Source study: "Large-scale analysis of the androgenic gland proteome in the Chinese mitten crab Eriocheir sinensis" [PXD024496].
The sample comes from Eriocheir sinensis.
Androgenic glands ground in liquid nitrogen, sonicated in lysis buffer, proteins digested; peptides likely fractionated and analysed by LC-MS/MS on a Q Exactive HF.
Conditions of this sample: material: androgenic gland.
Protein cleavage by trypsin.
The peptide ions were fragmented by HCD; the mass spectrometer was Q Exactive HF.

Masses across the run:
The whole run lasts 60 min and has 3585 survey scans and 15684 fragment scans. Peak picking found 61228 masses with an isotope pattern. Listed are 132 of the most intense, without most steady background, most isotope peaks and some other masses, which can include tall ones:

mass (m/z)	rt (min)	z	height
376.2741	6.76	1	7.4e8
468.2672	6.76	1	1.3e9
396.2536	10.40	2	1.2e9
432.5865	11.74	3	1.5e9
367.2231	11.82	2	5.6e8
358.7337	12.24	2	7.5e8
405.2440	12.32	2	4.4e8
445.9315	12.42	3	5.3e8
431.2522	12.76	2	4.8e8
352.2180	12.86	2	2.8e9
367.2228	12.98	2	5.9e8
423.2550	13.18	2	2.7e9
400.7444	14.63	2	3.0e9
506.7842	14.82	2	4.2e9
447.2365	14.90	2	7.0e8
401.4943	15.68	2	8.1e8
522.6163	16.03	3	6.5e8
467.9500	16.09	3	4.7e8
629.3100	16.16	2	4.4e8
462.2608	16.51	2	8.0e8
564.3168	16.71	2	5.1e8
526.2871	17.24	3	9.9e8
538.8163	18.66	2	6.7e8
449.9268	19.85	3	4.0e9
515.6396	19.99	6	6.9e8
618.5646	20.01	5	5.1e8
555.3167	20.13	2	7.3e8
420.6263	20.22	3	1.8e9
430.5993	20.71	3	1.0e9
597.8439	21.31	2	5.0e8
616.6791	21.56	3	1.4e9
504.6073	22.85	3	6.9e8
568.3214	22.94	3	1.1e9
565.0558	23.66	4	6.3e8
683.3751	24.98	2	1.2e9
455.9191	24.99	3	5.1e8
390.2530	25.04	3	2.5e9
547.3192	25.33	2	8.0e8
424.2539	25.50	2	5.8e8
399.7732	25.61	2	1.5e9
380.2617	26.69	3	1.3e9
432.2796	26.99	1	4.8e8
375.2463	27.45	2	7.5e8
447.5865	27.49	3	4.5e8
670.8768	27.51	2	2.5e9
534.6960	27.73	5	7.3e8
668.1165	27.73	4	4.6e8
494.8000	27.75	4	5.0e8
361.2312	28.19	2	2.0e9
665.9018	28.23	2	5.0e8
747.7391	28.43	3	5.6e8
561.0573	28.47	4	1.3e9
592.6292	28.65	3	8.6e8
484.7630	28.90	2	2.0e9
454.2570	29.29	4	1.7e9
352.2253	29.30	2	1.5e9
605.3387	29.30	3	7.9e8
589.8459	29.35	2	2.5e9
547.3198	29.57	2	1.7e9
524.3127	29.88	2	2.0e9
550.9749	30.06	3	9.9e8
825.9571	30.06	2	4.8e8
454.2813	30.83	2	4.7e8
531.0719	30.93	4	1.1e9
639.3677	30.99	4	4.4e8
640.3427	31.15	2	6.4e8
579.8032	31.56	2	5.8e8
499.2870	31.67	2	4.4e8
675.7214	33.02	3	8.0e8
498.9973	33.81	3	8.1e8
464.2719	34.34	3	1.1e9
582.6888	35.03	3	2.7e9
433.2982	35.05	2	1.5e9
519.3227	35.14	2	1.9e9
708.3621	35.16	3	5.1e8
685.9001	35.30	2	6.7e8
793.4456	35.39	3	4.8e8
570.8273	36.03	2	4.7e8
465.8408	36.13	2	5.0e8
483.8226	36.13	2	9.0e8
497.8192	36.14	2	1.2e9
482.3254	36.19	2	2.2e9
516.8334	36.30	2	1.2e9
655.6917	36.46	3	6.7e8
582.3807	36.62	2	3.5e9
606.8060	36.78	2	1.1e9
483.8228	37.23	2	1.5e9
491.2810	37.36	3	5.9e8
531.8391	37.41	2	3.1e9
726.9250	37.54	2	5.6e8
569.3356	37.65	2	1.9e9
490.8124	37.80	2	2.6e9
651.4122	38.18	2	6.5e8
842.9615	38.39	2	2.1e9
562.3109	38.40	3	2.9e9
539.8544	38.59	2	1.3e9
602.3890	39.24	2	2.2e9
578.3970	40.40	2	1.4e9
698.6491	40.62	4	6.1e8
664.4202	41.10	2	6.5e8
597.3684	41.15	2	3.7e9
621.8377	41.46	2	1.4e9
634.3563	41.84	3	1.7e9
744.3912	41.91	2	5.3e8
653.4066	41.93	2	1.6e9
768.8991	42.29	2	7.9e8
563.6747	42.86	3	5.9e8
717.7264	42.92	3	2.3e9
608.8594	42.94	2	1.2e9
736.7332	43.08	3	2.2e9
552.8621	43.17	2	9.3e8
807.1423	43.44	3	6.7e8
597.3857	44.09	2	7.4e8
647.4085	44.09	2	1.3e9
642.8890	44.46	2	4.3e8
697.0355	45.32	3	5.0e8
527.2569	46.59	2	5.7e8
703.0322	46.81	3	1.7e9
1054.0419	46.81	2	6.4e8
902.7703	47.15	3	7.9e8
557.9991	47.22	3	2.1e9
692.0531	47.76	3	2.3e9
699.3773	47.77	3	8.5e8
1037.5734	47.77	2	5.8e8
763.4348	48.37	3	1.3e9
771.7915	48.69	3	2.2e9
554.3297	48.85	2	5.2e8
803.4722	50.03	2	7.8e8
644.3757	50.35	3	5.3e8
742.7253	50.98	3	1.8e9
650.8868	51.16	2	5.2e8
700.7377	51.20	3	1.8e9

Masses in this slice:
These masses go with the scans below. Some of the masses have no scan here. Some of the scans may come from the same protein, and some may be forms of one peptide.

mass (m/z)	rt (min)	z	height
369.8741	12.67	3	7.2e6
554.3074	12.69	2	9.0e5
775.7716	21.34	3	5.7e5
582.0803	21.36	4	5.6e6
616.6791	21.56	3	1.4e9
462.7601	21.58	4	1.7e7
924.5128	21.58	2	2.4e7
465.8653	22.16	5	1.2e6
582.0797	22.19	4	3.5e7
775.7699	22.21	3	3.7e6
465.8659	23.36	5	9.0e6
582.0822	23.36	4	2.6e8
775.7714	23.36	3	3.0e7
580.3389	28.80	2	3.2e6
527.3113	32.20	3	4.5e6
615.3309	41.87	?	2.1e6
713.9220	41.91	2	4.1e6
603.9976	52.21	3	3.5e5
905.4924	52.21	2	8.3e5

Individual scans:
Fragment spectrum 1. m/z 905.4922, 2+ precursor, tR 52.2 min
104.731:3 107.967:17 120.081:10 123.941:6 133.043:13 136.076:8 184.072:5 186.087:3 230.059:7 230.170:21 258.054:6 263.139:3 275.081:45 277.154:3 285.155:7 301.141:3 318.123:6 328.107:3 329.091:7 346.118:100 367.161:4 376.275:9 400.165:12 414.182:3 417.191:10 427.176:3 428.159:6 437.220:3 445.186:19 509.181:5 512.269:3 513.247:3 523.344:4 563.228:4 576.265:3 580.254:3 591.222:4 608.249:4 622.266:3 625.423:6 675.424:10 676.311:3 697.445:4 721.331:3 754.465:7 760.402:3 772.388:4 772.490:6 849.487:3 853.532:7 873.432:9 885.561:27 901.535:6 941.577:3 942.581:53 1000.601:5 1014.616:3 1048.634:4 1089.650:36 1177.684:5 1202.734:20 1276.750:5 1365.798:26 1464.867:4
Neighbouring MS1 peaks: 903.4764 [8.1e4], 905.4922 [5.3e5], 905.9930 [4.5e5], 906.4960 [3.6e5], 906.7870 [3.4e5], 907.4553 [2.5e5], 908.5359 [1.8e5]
Annotation:
y4	675.424
y6	885.561
y7	942.581
y8	1089.650
y9	1202.734
y10	1365.798
y11	1464.867
b2	275.081
b3	346.118
b4	445.186
b5	608.249
b6	721.331
b2-NH3	258.054
b3-H2O	328.107
b3-NH3	329.091
b4-H2O	427.176
b4-NH3	428.159
b5-NH3	591.222
a1	133.043
a3	318.123
a4	417.191
a5	580.254
NA internal	186.087
VY internal	263.139
YL internal	277.154
NAV internal	285.155
GPLK[+229.1629] internal	625.423
PLK[+229.1629]E internal	697.445
imm F	120.081
imm Y	136.076
tag ion	230.170
Ranked matches:
1) C[+57.0215]NAVYLFGPLK[+229.1629]EVA, 0.99
Protein: Sarcoplasmic calcium-binding protein variant c (SCPc, A0A0B5JJZ2, Eriocheir sinensis)

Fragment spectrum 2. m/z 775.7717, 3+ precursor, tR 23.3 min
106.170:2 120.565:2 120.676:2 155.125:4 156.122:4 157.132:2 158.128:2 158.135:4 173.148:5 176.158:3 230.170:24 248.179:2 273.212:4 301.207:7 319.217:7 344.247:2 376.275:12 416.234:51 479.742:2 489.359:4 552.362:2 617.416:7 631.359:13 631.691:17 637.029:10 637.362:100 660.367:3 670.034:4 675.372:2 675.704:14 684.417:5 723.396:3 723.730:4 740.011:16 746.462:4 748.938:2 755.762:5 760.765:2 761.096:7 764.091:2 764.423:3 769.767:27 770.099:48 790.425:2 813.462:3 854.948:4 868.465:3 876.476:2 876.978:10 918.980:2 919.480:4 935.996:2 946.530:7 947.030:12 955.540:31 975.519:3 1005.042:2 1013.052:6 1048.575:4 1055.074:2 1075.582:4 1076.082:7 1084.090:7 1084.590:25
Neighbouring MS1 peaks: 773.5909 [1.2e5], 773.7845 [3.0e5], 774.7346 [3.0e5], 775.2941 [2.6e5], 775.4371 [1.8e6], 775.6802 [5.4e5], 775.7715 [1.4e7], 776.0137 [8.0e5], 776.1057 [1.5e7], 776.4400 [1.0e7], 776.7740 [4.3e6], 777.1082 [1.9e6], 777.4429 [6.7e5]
Annotation:
y1	376.275
y2	489.359
y3	617.416
y4	746.462
y5^2	552.362
y7^2	684.417
y8^2	748.938
y9^2	813.462
y11^2	955.540
y11^3	637.362
y12^2	1013.052
y12^3	675.704
b1	301.207
b2	416.234
b6^2	479.742
b9^2	790.425
b10^2	854.948
b11^2	918.980
b12^2	975.519
y11-H2O^2	946.530
y11-NH3^2	947.030
a1	273.212
p-H2O^3	769.767
p-NH3^3	770.099
tag ion	230.170
b11^2 13C	919.480
Ranked matches:
1) [+229.1629]-AN[+0.9840]QREETYK[+229.1629]EQIK[+229.1629], 0.99
Protein: Tropomyosin (A4URH3, Eriocheir sinensis)

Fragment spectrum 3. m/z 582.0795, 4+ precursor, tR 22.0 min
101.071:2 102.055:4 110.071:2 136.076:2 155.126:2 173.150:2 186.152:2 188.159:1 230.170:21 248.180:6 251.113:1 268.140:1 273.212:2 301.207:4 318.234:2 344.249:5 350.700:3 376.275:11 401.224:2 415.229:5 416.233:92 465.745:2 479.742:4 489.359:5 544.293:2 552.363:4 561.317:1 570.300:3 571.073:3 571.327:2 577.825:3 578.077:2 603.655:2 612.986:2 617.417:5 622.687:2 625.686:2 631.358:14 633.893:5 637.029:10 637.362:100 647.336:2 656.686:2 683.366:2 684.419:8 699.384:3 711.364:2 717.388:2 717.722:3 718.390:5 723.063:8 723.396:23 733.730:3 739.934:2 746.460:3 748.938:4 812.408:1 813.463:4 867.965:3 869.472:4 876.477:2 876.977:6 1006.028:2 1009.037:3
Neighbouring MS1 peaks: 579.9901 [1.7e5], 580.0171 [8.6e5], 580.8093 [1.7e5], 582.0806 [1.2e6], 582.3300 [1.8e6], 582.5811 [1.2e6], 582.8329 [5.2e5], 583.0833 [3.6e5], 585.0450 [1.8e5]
Same neutral mass as scan 2, in a different charge state. Recurring here: that scan's y2, y3, y4, y5^2, y7^2, y8^2, y9^2 and y11^3.
Annotation:
y1	376.275
y2	489.359
y3	617.417
y4	746.460
y5^2	552.363
y6^2	633.893
y7^2	684.419
y8^2	748.938
y9^2	813.463
y11^3	637.362
b1	301.207
b2	416.233
b3	544.293
b4^2	350.700
b6^2	479.742
b10^3	570.300
b11^3	612.986
y8-H2O^2	739.934
b4-NH3	683.366
b5-NH3	812.408
a1	273.212
p-NH3^4	577.825
imm Q	101.071
imm E	102.055
imm Y	136.076
tag ion	230.170
p-NH3^4 13C	578.077
Ranked matches:
1) [+229.1629]-AN[+0.9840]QREETYK[+229.1629]EQIK[+229.1629], 0.98
Protein: Tropomyosin (A4URH3, Eriocheir sinensis)

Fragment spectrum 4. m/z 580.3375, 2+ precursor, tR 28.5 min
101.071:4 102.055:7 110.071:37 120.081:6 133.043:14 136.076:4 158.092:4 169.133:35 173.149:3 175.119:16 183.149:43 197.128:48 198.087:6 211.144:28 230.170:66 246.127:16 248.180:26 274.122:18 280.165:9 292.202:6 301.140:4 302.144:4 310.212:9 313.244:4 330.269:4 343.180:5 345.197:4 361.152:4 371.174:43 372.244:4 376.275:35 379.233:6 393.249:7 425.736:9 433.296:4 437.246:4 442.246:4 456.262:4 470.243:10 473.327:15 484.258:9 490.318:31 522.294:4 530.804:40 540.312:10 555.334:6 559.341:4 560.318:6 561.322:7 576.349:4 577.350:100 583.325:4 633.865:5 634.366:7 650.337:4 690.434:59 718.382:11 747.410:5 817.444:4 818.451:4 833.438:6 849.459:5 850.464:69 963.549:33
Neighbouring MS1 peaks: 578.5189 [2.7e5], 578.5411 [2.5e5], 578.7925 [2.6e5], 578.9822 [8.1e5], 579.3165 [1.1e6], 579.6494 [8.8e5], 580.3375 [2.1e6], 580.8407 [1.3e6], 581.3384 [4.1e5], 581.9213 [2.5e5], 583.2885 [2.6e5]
Annotation:
y1	376.275
y2	490.318
y3	577.350
y4	690.434
y5	850.464
y5^2	425.736
y6	963.549
y7^2	530.804
b2	197.128
b3	310.212
b4	470.243
b5	583.325
y3-H2O	559.341
y3-NH3	560.318
y5-NH3	833.438
y7-NH3^2	522.294
b3-H2O	292.202
a2	169.133
a4	442.246
a5	555.334
PL-CO internal	183.149
PL internal	211.144
LC[+57.0215]-CO internal	246.127
LC[+57.0215] internal	274.122
C[+57.0215]LS internal	361.152
PLC[+57.0215] internal	371.174
PLC[+57.0215]L internal	484.258
imm C(cam)	133.043
tag ion	230.170
Ranked matches:
1) VPLC[+57.0215]LSNK[+229.1629], 0.99
Protein: Etse (Etse, A0AAU6S4G7, Eriocheir sinensis)

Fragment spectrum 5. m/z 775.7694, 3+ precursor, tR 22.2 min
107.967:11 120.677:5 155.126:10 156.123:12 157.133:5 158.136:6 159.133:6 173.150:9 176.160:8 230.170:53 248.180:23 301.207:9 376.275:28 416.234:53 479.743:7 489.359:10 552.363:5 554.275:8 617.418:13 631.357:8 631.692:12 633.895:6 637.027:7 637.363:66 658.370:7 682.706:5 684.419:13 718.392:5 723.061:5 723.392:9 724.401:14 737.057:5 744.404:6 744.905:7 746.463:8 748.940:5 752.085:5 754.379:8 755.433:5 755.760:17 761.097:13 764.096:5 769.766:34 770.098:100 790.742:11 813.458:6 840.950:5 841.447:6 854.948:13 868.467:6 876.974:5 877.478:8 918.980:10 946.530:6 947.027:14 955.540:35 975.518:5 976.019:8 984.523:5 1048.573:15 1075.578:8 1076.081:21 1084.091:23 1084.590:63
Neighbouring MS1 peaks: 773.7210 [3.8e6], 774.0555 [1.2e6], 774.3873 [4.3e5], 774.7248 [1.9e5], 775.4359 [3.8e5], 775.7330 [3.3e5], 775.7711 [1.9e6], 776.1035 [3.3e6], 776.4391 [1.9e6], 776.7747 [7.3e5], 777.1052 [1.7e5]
The same neutral mass as scan 3, in a different charge state and at about the same time. The peaks in common include that scan's y3, y4, y5^2, y6^2, y7^2, y8^2, y9^2 and y11^3.
Annotation:
y1	376.275
y2	489.359
y3	617.418
y4	746.463
y5^2	552.363
y6^2	633.895
y7^2	684.419
y8^2	748.940
y9^2	813.458
y11^2	955.540
y11^3	637.363
b1	301.207
b2	416.234
b6^2	479.743
b10^2	854.948
b11^2	918.980
b12^2	975.518
y11-H2O^2	946.530
y11-NH3^2	947.027
p-H2O^3	769.766
p-NH3^3	770.098
tag ion	230.170
b12^2 13C	976.019
Ranked matches:
1) [+229.1629]-AN[+0.9840]QREETYK[+229.1629]EQIK[+229.1629], 0.99
Protein: Tropomyosin (A4URH3, Eriocheir sinensis)

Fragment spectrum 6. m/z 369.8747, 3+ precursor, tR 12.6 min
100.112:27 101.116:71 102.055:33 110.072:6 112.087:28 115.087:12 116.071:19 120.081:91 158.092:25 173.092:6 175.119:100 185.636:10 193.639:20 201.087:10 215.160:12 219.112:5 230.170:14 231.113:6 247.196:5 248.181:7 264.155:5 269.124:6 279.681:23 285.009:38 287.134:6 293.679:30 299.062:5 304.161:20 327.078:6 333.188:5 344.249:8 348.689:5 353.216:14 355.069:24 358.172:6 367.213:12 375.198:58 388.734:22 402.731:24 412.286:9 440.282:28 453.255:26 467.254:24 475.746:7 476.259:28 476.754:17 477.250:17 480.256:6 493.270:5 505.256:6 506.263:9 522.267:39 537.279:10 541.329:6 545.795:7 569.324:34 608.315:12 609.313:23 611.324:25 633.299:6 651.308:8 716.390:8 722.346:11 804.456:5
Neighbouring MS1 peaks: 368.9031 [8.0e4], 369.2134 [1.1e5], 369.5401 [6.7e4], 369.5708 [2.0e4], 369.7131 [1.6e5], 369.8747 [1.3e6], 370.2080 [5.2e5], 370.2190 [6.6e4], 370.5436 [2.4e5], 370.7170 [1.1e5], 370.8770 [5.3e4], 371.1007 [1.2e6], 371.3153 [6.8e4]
Annotation:
y1	175.119
y2	304.161
y3	375.198
y4	522.267
y5	651.308
y6	722.346
b1^2	193.639
b3^2	293.679
b4^2	367.213
b5	804.456
b5^2	402.731
b6^2	467.254
y1-NH3	158.092
y2-NH3	287.134
y3-NH3	358.172
y5-H2O	633.299
b2-NH3	440.282
b3-NH3	569.324
b4-NH3	716.390
AE-CO internal	173.092
AE internal	201.087
FA internal	219.112
imm E	102.055
imm R-NH3	112.087
imm F	120.081
tag ion	230.170
Ranked matches:
1) [+229.1629]-RAEFAER, 0.99
Protein: Tropomyosin (A4URH3, Eriocheir sinensis)

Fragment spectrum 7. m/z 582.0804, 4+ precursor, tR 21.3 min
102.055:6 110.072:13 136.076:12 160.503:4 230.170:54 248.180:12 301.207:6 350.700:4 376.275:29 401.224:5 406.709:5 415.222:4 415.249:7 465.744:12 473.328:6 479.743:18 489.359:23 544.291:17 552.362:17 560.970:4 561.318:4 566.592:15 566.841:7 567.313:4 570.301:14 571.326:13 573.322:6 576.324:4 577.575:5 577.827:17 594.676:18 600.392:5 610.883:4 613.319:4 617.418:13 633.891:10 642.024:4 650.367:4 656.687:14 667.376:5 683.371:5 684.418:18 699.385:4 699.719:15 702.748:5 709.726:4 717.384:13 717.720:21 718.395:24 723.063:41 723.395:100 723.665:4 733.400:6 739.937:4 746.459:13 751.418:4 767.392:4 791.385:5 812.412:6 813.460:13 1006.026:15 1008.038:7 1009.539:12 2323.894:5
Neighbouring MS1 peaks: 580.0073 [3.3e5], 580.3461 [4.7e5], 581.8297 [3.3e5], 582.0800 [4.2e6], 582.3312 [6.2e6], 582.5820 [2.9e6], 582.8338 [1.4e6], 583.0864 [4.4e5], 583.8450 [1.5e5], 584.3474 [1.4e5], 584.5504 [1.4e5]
The same neutral mass as scan 2, in a different charge state, but 2 min earlier. A modification may sit on another residue here, which would move the fragments between the two sites. Recurring here: that scan's b6^2, y1, y2, y3, y4, y5^2, y7^2 and y9^2.
Annotation:
y1	376.275
y2	489.359
y3	617.418
y4	746.459
y5^2	552.362
y6^2	633.891
y7^2	684.418
y9^2	813.460
y10^3	594.676
b1	301.207
b2	415.249
b3	544.291
b4^2	350.700
b5^2	415.222
b6^2	479.743
b10^3	570.301
y3-NH3	600.392
y8-H2O^2	739.937
b4-NH3	683.371
b5-NH3	812.412
b5-NH3^2	406.709
p-H2O^4	577.575
p-NH3^4	577.827
YK[+229.1629]E internal	650.367
ETYK[+229.1629] internal	751.418
imm E	102.055
imm Y	136.076
tag ion	230.170
Ranked matches:
1) [+229.1629]-ANQ[+0.9840]REETYK[+229.1629]EQIK[+229.1629], 0.95
2) [+229.1629]-AN[+0.9840]QREETYK[+229.1629]EQIK[+229.1629], 0.05
Localization is not certain.
Protein: Tropomyosin (A4URH3, Eriocheir sinensis)

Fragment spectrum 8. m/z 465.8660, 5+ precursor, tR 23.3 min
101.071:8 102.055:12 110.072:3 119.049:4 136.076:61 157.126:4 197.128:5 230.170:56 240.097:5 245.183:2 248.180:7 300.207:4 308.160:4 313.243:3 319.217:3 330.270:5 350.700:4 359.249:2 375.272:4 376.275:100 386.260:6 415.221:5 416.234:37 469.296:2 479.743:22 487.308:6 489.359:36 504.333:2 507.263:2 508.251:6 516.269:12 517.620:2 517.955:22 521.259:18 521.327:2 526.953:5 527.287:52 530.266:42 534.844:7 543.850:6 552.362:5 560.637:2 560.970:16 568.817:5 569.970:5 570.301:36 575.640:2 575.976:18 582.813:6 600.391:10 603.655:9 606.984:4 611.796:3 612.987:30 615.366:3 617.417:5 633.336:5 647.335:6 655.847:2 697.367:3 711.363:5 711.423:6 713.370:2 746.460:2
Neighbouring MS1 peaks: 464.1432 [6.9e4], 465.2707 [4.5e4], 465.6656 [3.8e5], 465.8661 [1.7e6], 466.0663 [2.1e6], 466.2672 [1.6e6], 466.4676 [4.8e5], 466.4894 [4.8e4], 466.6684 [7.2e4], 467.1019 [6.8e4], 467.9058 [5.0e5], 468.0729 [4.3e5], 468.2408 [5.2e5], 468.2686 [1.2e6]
The same neutral mass as scan 2, in a different charge state and at about the same time. Shared peaks include scan 2's b2, b6^2, y1, y2, y3, y4 and y5^2.
Annotation:
y1	376.275
y2	489.359
y2^2	245.183
y3	617.417
y4	746.460
y5^2	552.362
b2	416.234
b4^2	350.700
b5^2	415.221
b6^2	479.743
b7^2	530.266
b8^2	611.796
b9^3	527.287
b10^3	570.301
b11^3	612.987
y1-NH3	359.249
y3-NH3	600.391
y5-NH3^2	543.850
b7-H2O^2	521.259
K[+229.1629]E-H2O internal	469.296
K[+229.1629]E internal	487.308
YK[+229.1629] internal	521.327
K[+229.1629]EQ internal	615.366
imm Q	101.071
imm E	102.055
imm Y	136.076
tag ion	230.170
Ranked matches:
1) [+229.1629]-AN[+0.9840]QREETYK[+229.1629]EQIK[+229.1629], 0.98
Protein: Tropomyosin (A4URH3, Eriocheir sinensis)

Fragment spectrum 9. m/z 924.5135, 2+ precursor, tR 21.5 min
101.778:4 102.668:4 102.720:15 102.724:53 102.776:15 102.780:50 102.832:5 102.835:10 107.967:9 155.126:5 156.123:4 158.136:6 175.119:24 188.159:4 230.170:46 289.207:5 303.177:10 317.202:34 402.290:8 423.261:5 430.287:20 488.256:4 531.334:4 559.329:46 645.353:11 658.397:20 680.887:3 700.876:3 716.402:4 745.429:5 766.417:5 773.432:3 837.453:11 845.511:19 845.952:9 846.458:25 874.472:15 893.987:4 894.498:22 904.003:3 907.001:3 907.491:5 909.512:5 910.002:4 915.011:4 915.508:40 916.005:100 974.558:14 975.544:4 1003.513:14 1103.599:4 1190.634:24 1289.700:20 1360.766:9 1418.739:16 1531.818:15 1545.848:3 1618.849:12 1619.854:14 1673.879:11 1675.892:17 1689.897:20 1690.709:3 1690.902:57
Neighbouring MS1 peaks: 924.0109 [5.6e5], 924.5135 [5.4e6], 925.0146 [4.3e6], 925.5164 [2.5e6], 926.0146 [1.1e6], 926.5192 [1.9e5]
Annotation:
y1	175.119
y2	303.177
y4	488.256
y5	845.511
y6	974.558
y7	1103.599
y8	1190.634
y9	1289.700
y9^2	645.353
y10	1418.739
y11	1531.818
y11^2	766.417
b1	317.202
b2	430.287
b3	559.329
b4	658.397
b5	745.429
b6	874.472
b7	1003.513
b8	1360.766
b8^2	680.887
b9^2	716.402
b10	1545.848
b10^2	773.432
b11^2	837.453
y10-H2O^2	700.876
a1	289.207
a2	402.290
a3	531.334
p-H2O^2	915.508
p-NH3^2	916.005
tag ion	230.170
Ranked matches:
1) [+229.1629]-SLEVSEEK[+229.1629]ANQR, 0.99
Protein: Tropomyosin (A4URH3, Eriocheir sinensis)

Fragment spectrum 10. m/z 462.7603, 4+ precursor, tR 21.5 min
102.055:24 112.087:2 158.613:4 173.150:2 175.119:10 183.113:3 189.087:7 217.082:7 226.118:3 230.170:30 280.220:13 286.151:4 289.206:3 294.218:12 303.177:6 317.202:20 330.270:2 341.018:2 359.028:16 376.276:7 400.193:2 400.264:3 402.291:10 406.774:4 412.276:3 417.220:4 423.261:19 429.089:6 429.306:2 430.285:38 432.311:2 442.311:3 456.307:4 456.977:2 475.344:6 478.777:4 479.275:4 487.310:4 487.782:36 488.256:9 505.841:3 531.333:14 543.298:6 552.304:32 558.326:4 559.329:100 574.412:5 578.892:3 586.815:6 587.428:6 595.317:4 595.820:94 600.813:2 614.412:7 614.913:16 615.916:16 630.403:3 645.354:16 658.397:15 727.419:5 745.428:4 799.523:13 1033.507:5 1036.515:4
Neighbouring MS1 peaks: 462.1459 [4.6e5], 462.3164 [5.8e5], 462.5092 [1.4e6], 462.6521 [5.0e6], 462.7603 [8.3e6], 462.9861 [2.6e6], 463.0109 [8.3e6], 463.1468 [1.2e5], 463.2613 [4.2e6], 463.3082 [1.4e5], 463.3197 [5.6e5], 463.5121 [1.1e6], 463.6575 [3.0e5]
The same neutral mass as scan 9, at another charge and at about the same time. Shared peaks include scan 9's b2, b3, b4, b5, y1, y2, y4 and y9^2.
Annotation:
y1	175.119
y2	303.177
y3	417.220
y4	488.256
y5^2	423.261
y6^2	487.782
y7^2	552.304
y8^2	595.820
y9^2	645.354
b1	317.202
b2	430.285
b3	559.329
b4	658.397
b5	745.428
y2-NH3	286.151
y3-NH3	400.193
y6-H2O^2	478.777
y7-H2O^2	543.298
y8-H2O^2	586.815
b2-H2O	412.276
b5-H2O	727.419
a1	289.206
a2	402.291
a3	531.333
a4	630.403
SE-CO internal	189.087
SE internal	217.082
EK[+229.1629] internal	487.310
imm E	102.055
imm R-NH3	112.087
tag ion	230.170
y6-H2O^2 13C	479.275
Ranked matches:
1) [+229.1629]-SLEVSEEK[+229.1629]ANQR, 0.99
Protein: Tropomyosin (A4URH3, Eriocheir sinensis)

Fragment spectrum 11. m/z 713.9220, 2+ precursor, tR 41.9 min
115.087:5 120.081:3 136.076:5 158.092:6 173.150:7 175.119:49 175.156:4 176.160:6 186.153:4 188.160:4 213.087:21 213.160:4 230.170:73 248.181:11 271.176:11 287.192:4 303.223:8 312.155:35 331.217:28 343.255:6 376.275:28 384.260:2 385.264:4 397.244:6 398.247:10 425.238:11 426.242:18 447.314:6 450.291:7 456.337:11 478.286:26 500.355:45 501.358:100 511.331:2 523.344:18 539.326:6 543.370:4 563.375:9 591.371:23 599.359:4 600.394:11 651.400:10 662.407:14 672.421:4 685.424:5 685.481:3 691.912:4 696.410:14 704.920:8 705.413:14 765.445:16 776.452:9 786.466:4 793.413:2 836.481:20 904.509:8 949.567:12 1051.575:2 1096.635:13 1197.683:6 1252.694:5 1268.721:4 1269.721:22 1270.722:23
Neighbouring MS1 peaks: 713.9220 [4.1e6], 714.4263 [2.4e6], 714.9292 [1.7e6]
Annotation:
y1	376.275
y2	523.344
y3	651.400
y4	765.445
y5	836.481
y6	949.567
y7	1096.635
b1	331.217
b2	478.286
b3	591.371
b4	662.407
b5	776.452
b6	904.509
b7	1051.575
a1	303.223
a2	450.291
a3	563.375
p-H2O^2	704.920
p-NH3^2	705.413
imm F	120.081
tag ion	230.170
Ranked matches:
1) [+229.1629]-TFIANQFK[+229.1629], 0.95
Protein: a variant or close relative of Sarcoplasmic calcium-binding protein variant c (SCPc, A0A0B5JJZ2, Eriocheir sinensis)

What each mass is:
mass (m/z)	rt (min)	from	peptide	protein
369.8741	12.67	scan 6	[+229.1629]-RAEFAER	Tropomyosin (A4URH3)
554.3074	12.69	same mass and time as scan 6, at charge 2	[+229.1629]-RAEFAER	Tropomyosin (A4URH3)
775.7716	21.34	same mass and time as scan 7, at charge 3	[+229.1629]-ANQ[+0.9840]REETYK[+229.1629]EQIK[+229.1629] (site uncertain)	Tropomyosin (A4URH3)
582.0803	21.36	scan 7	[+229.1629]-ANQ[+0.9840]REETYK[+229.1629]EQIK[+229.1629] (site uncertain)	Tropomyosin (A4URH3)
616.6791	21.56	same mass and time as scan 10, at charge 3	[+229.1629]-SLEVSEEK[+229.1629]ANQR	Tropomyosin (A4URH3)
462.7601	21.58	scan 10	[+229.1629]-SLEVSEEK[+229.1629]ANQR	Tropomyosin (A4URH3)
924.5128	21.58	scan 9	[+229.1629]-SLEVSEEK[+229.1629]ANQR	Tropomyosin (A4URH3)
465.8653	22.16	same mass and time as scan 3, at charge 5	[+229.1629]-AN[+0.9840]QREETYK[+229.1629]EQIK[+229.1629]	Tropomyosin (A4URH3)
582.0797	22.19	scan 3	[+229.1629]-AN[+0.9840]QREETYK[+229.1629]EQIK[+229.1629]	Tropomyosin (A4URH3)
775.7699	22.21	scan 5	[+229.1629]-AN[+0.9840]QREETYK[+229.1629]EQIK[+229.1629]	Tropomyosin (A4URH3)
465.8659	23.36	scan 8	[+229.1629]-AN[+0.9840]QREETYK[+229.1629]EQIK[+229.1629]	Tropomyosin (A4URH3)
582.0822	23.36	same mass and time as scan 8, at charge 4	[+229.1629]-AN[+0.9840]QREETYK[+229.1629]EQIK[+229.1629]	Tropomyosin (A4URH3)
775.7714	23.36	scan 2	[+229.1629]-AN[+0.9840]QREETYK[+229.1629]EQIK[+229.1629]	Tropomyosin (A4URH3)
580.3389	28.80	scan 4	VPLC[+57.0215]LSNK[+229.1629]	Etse
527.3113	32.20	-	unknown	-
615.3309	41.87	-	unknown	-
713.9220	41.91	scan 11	[+229.1629]-TFIANQFK[+229.1629]	a variant or close relative of SCPc
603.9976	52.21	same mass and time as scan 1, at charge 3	C[+57.0215]NAVYLFGPLK[+229.1629]EVA	SCPc
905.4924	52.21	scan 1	C[+57.0215]NAVYLFGPLK[+229.1629]EVA	SCPc

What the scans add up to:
- Scans 1 and 11: 2 peptides of Sarcoplasmic calcium-binding protein variant c (SCPc, A0A0B5JJZ2, Eriocheir sinensis) or of its close relatives.
- Scans 2, 3, 5, 6, 7, 8, 9 and 10: 3 peptides of Tropomyosin (A4URH3, Eriocheir sinensis). These scans cover residues 206-226 and 238-244 of its 284 residues.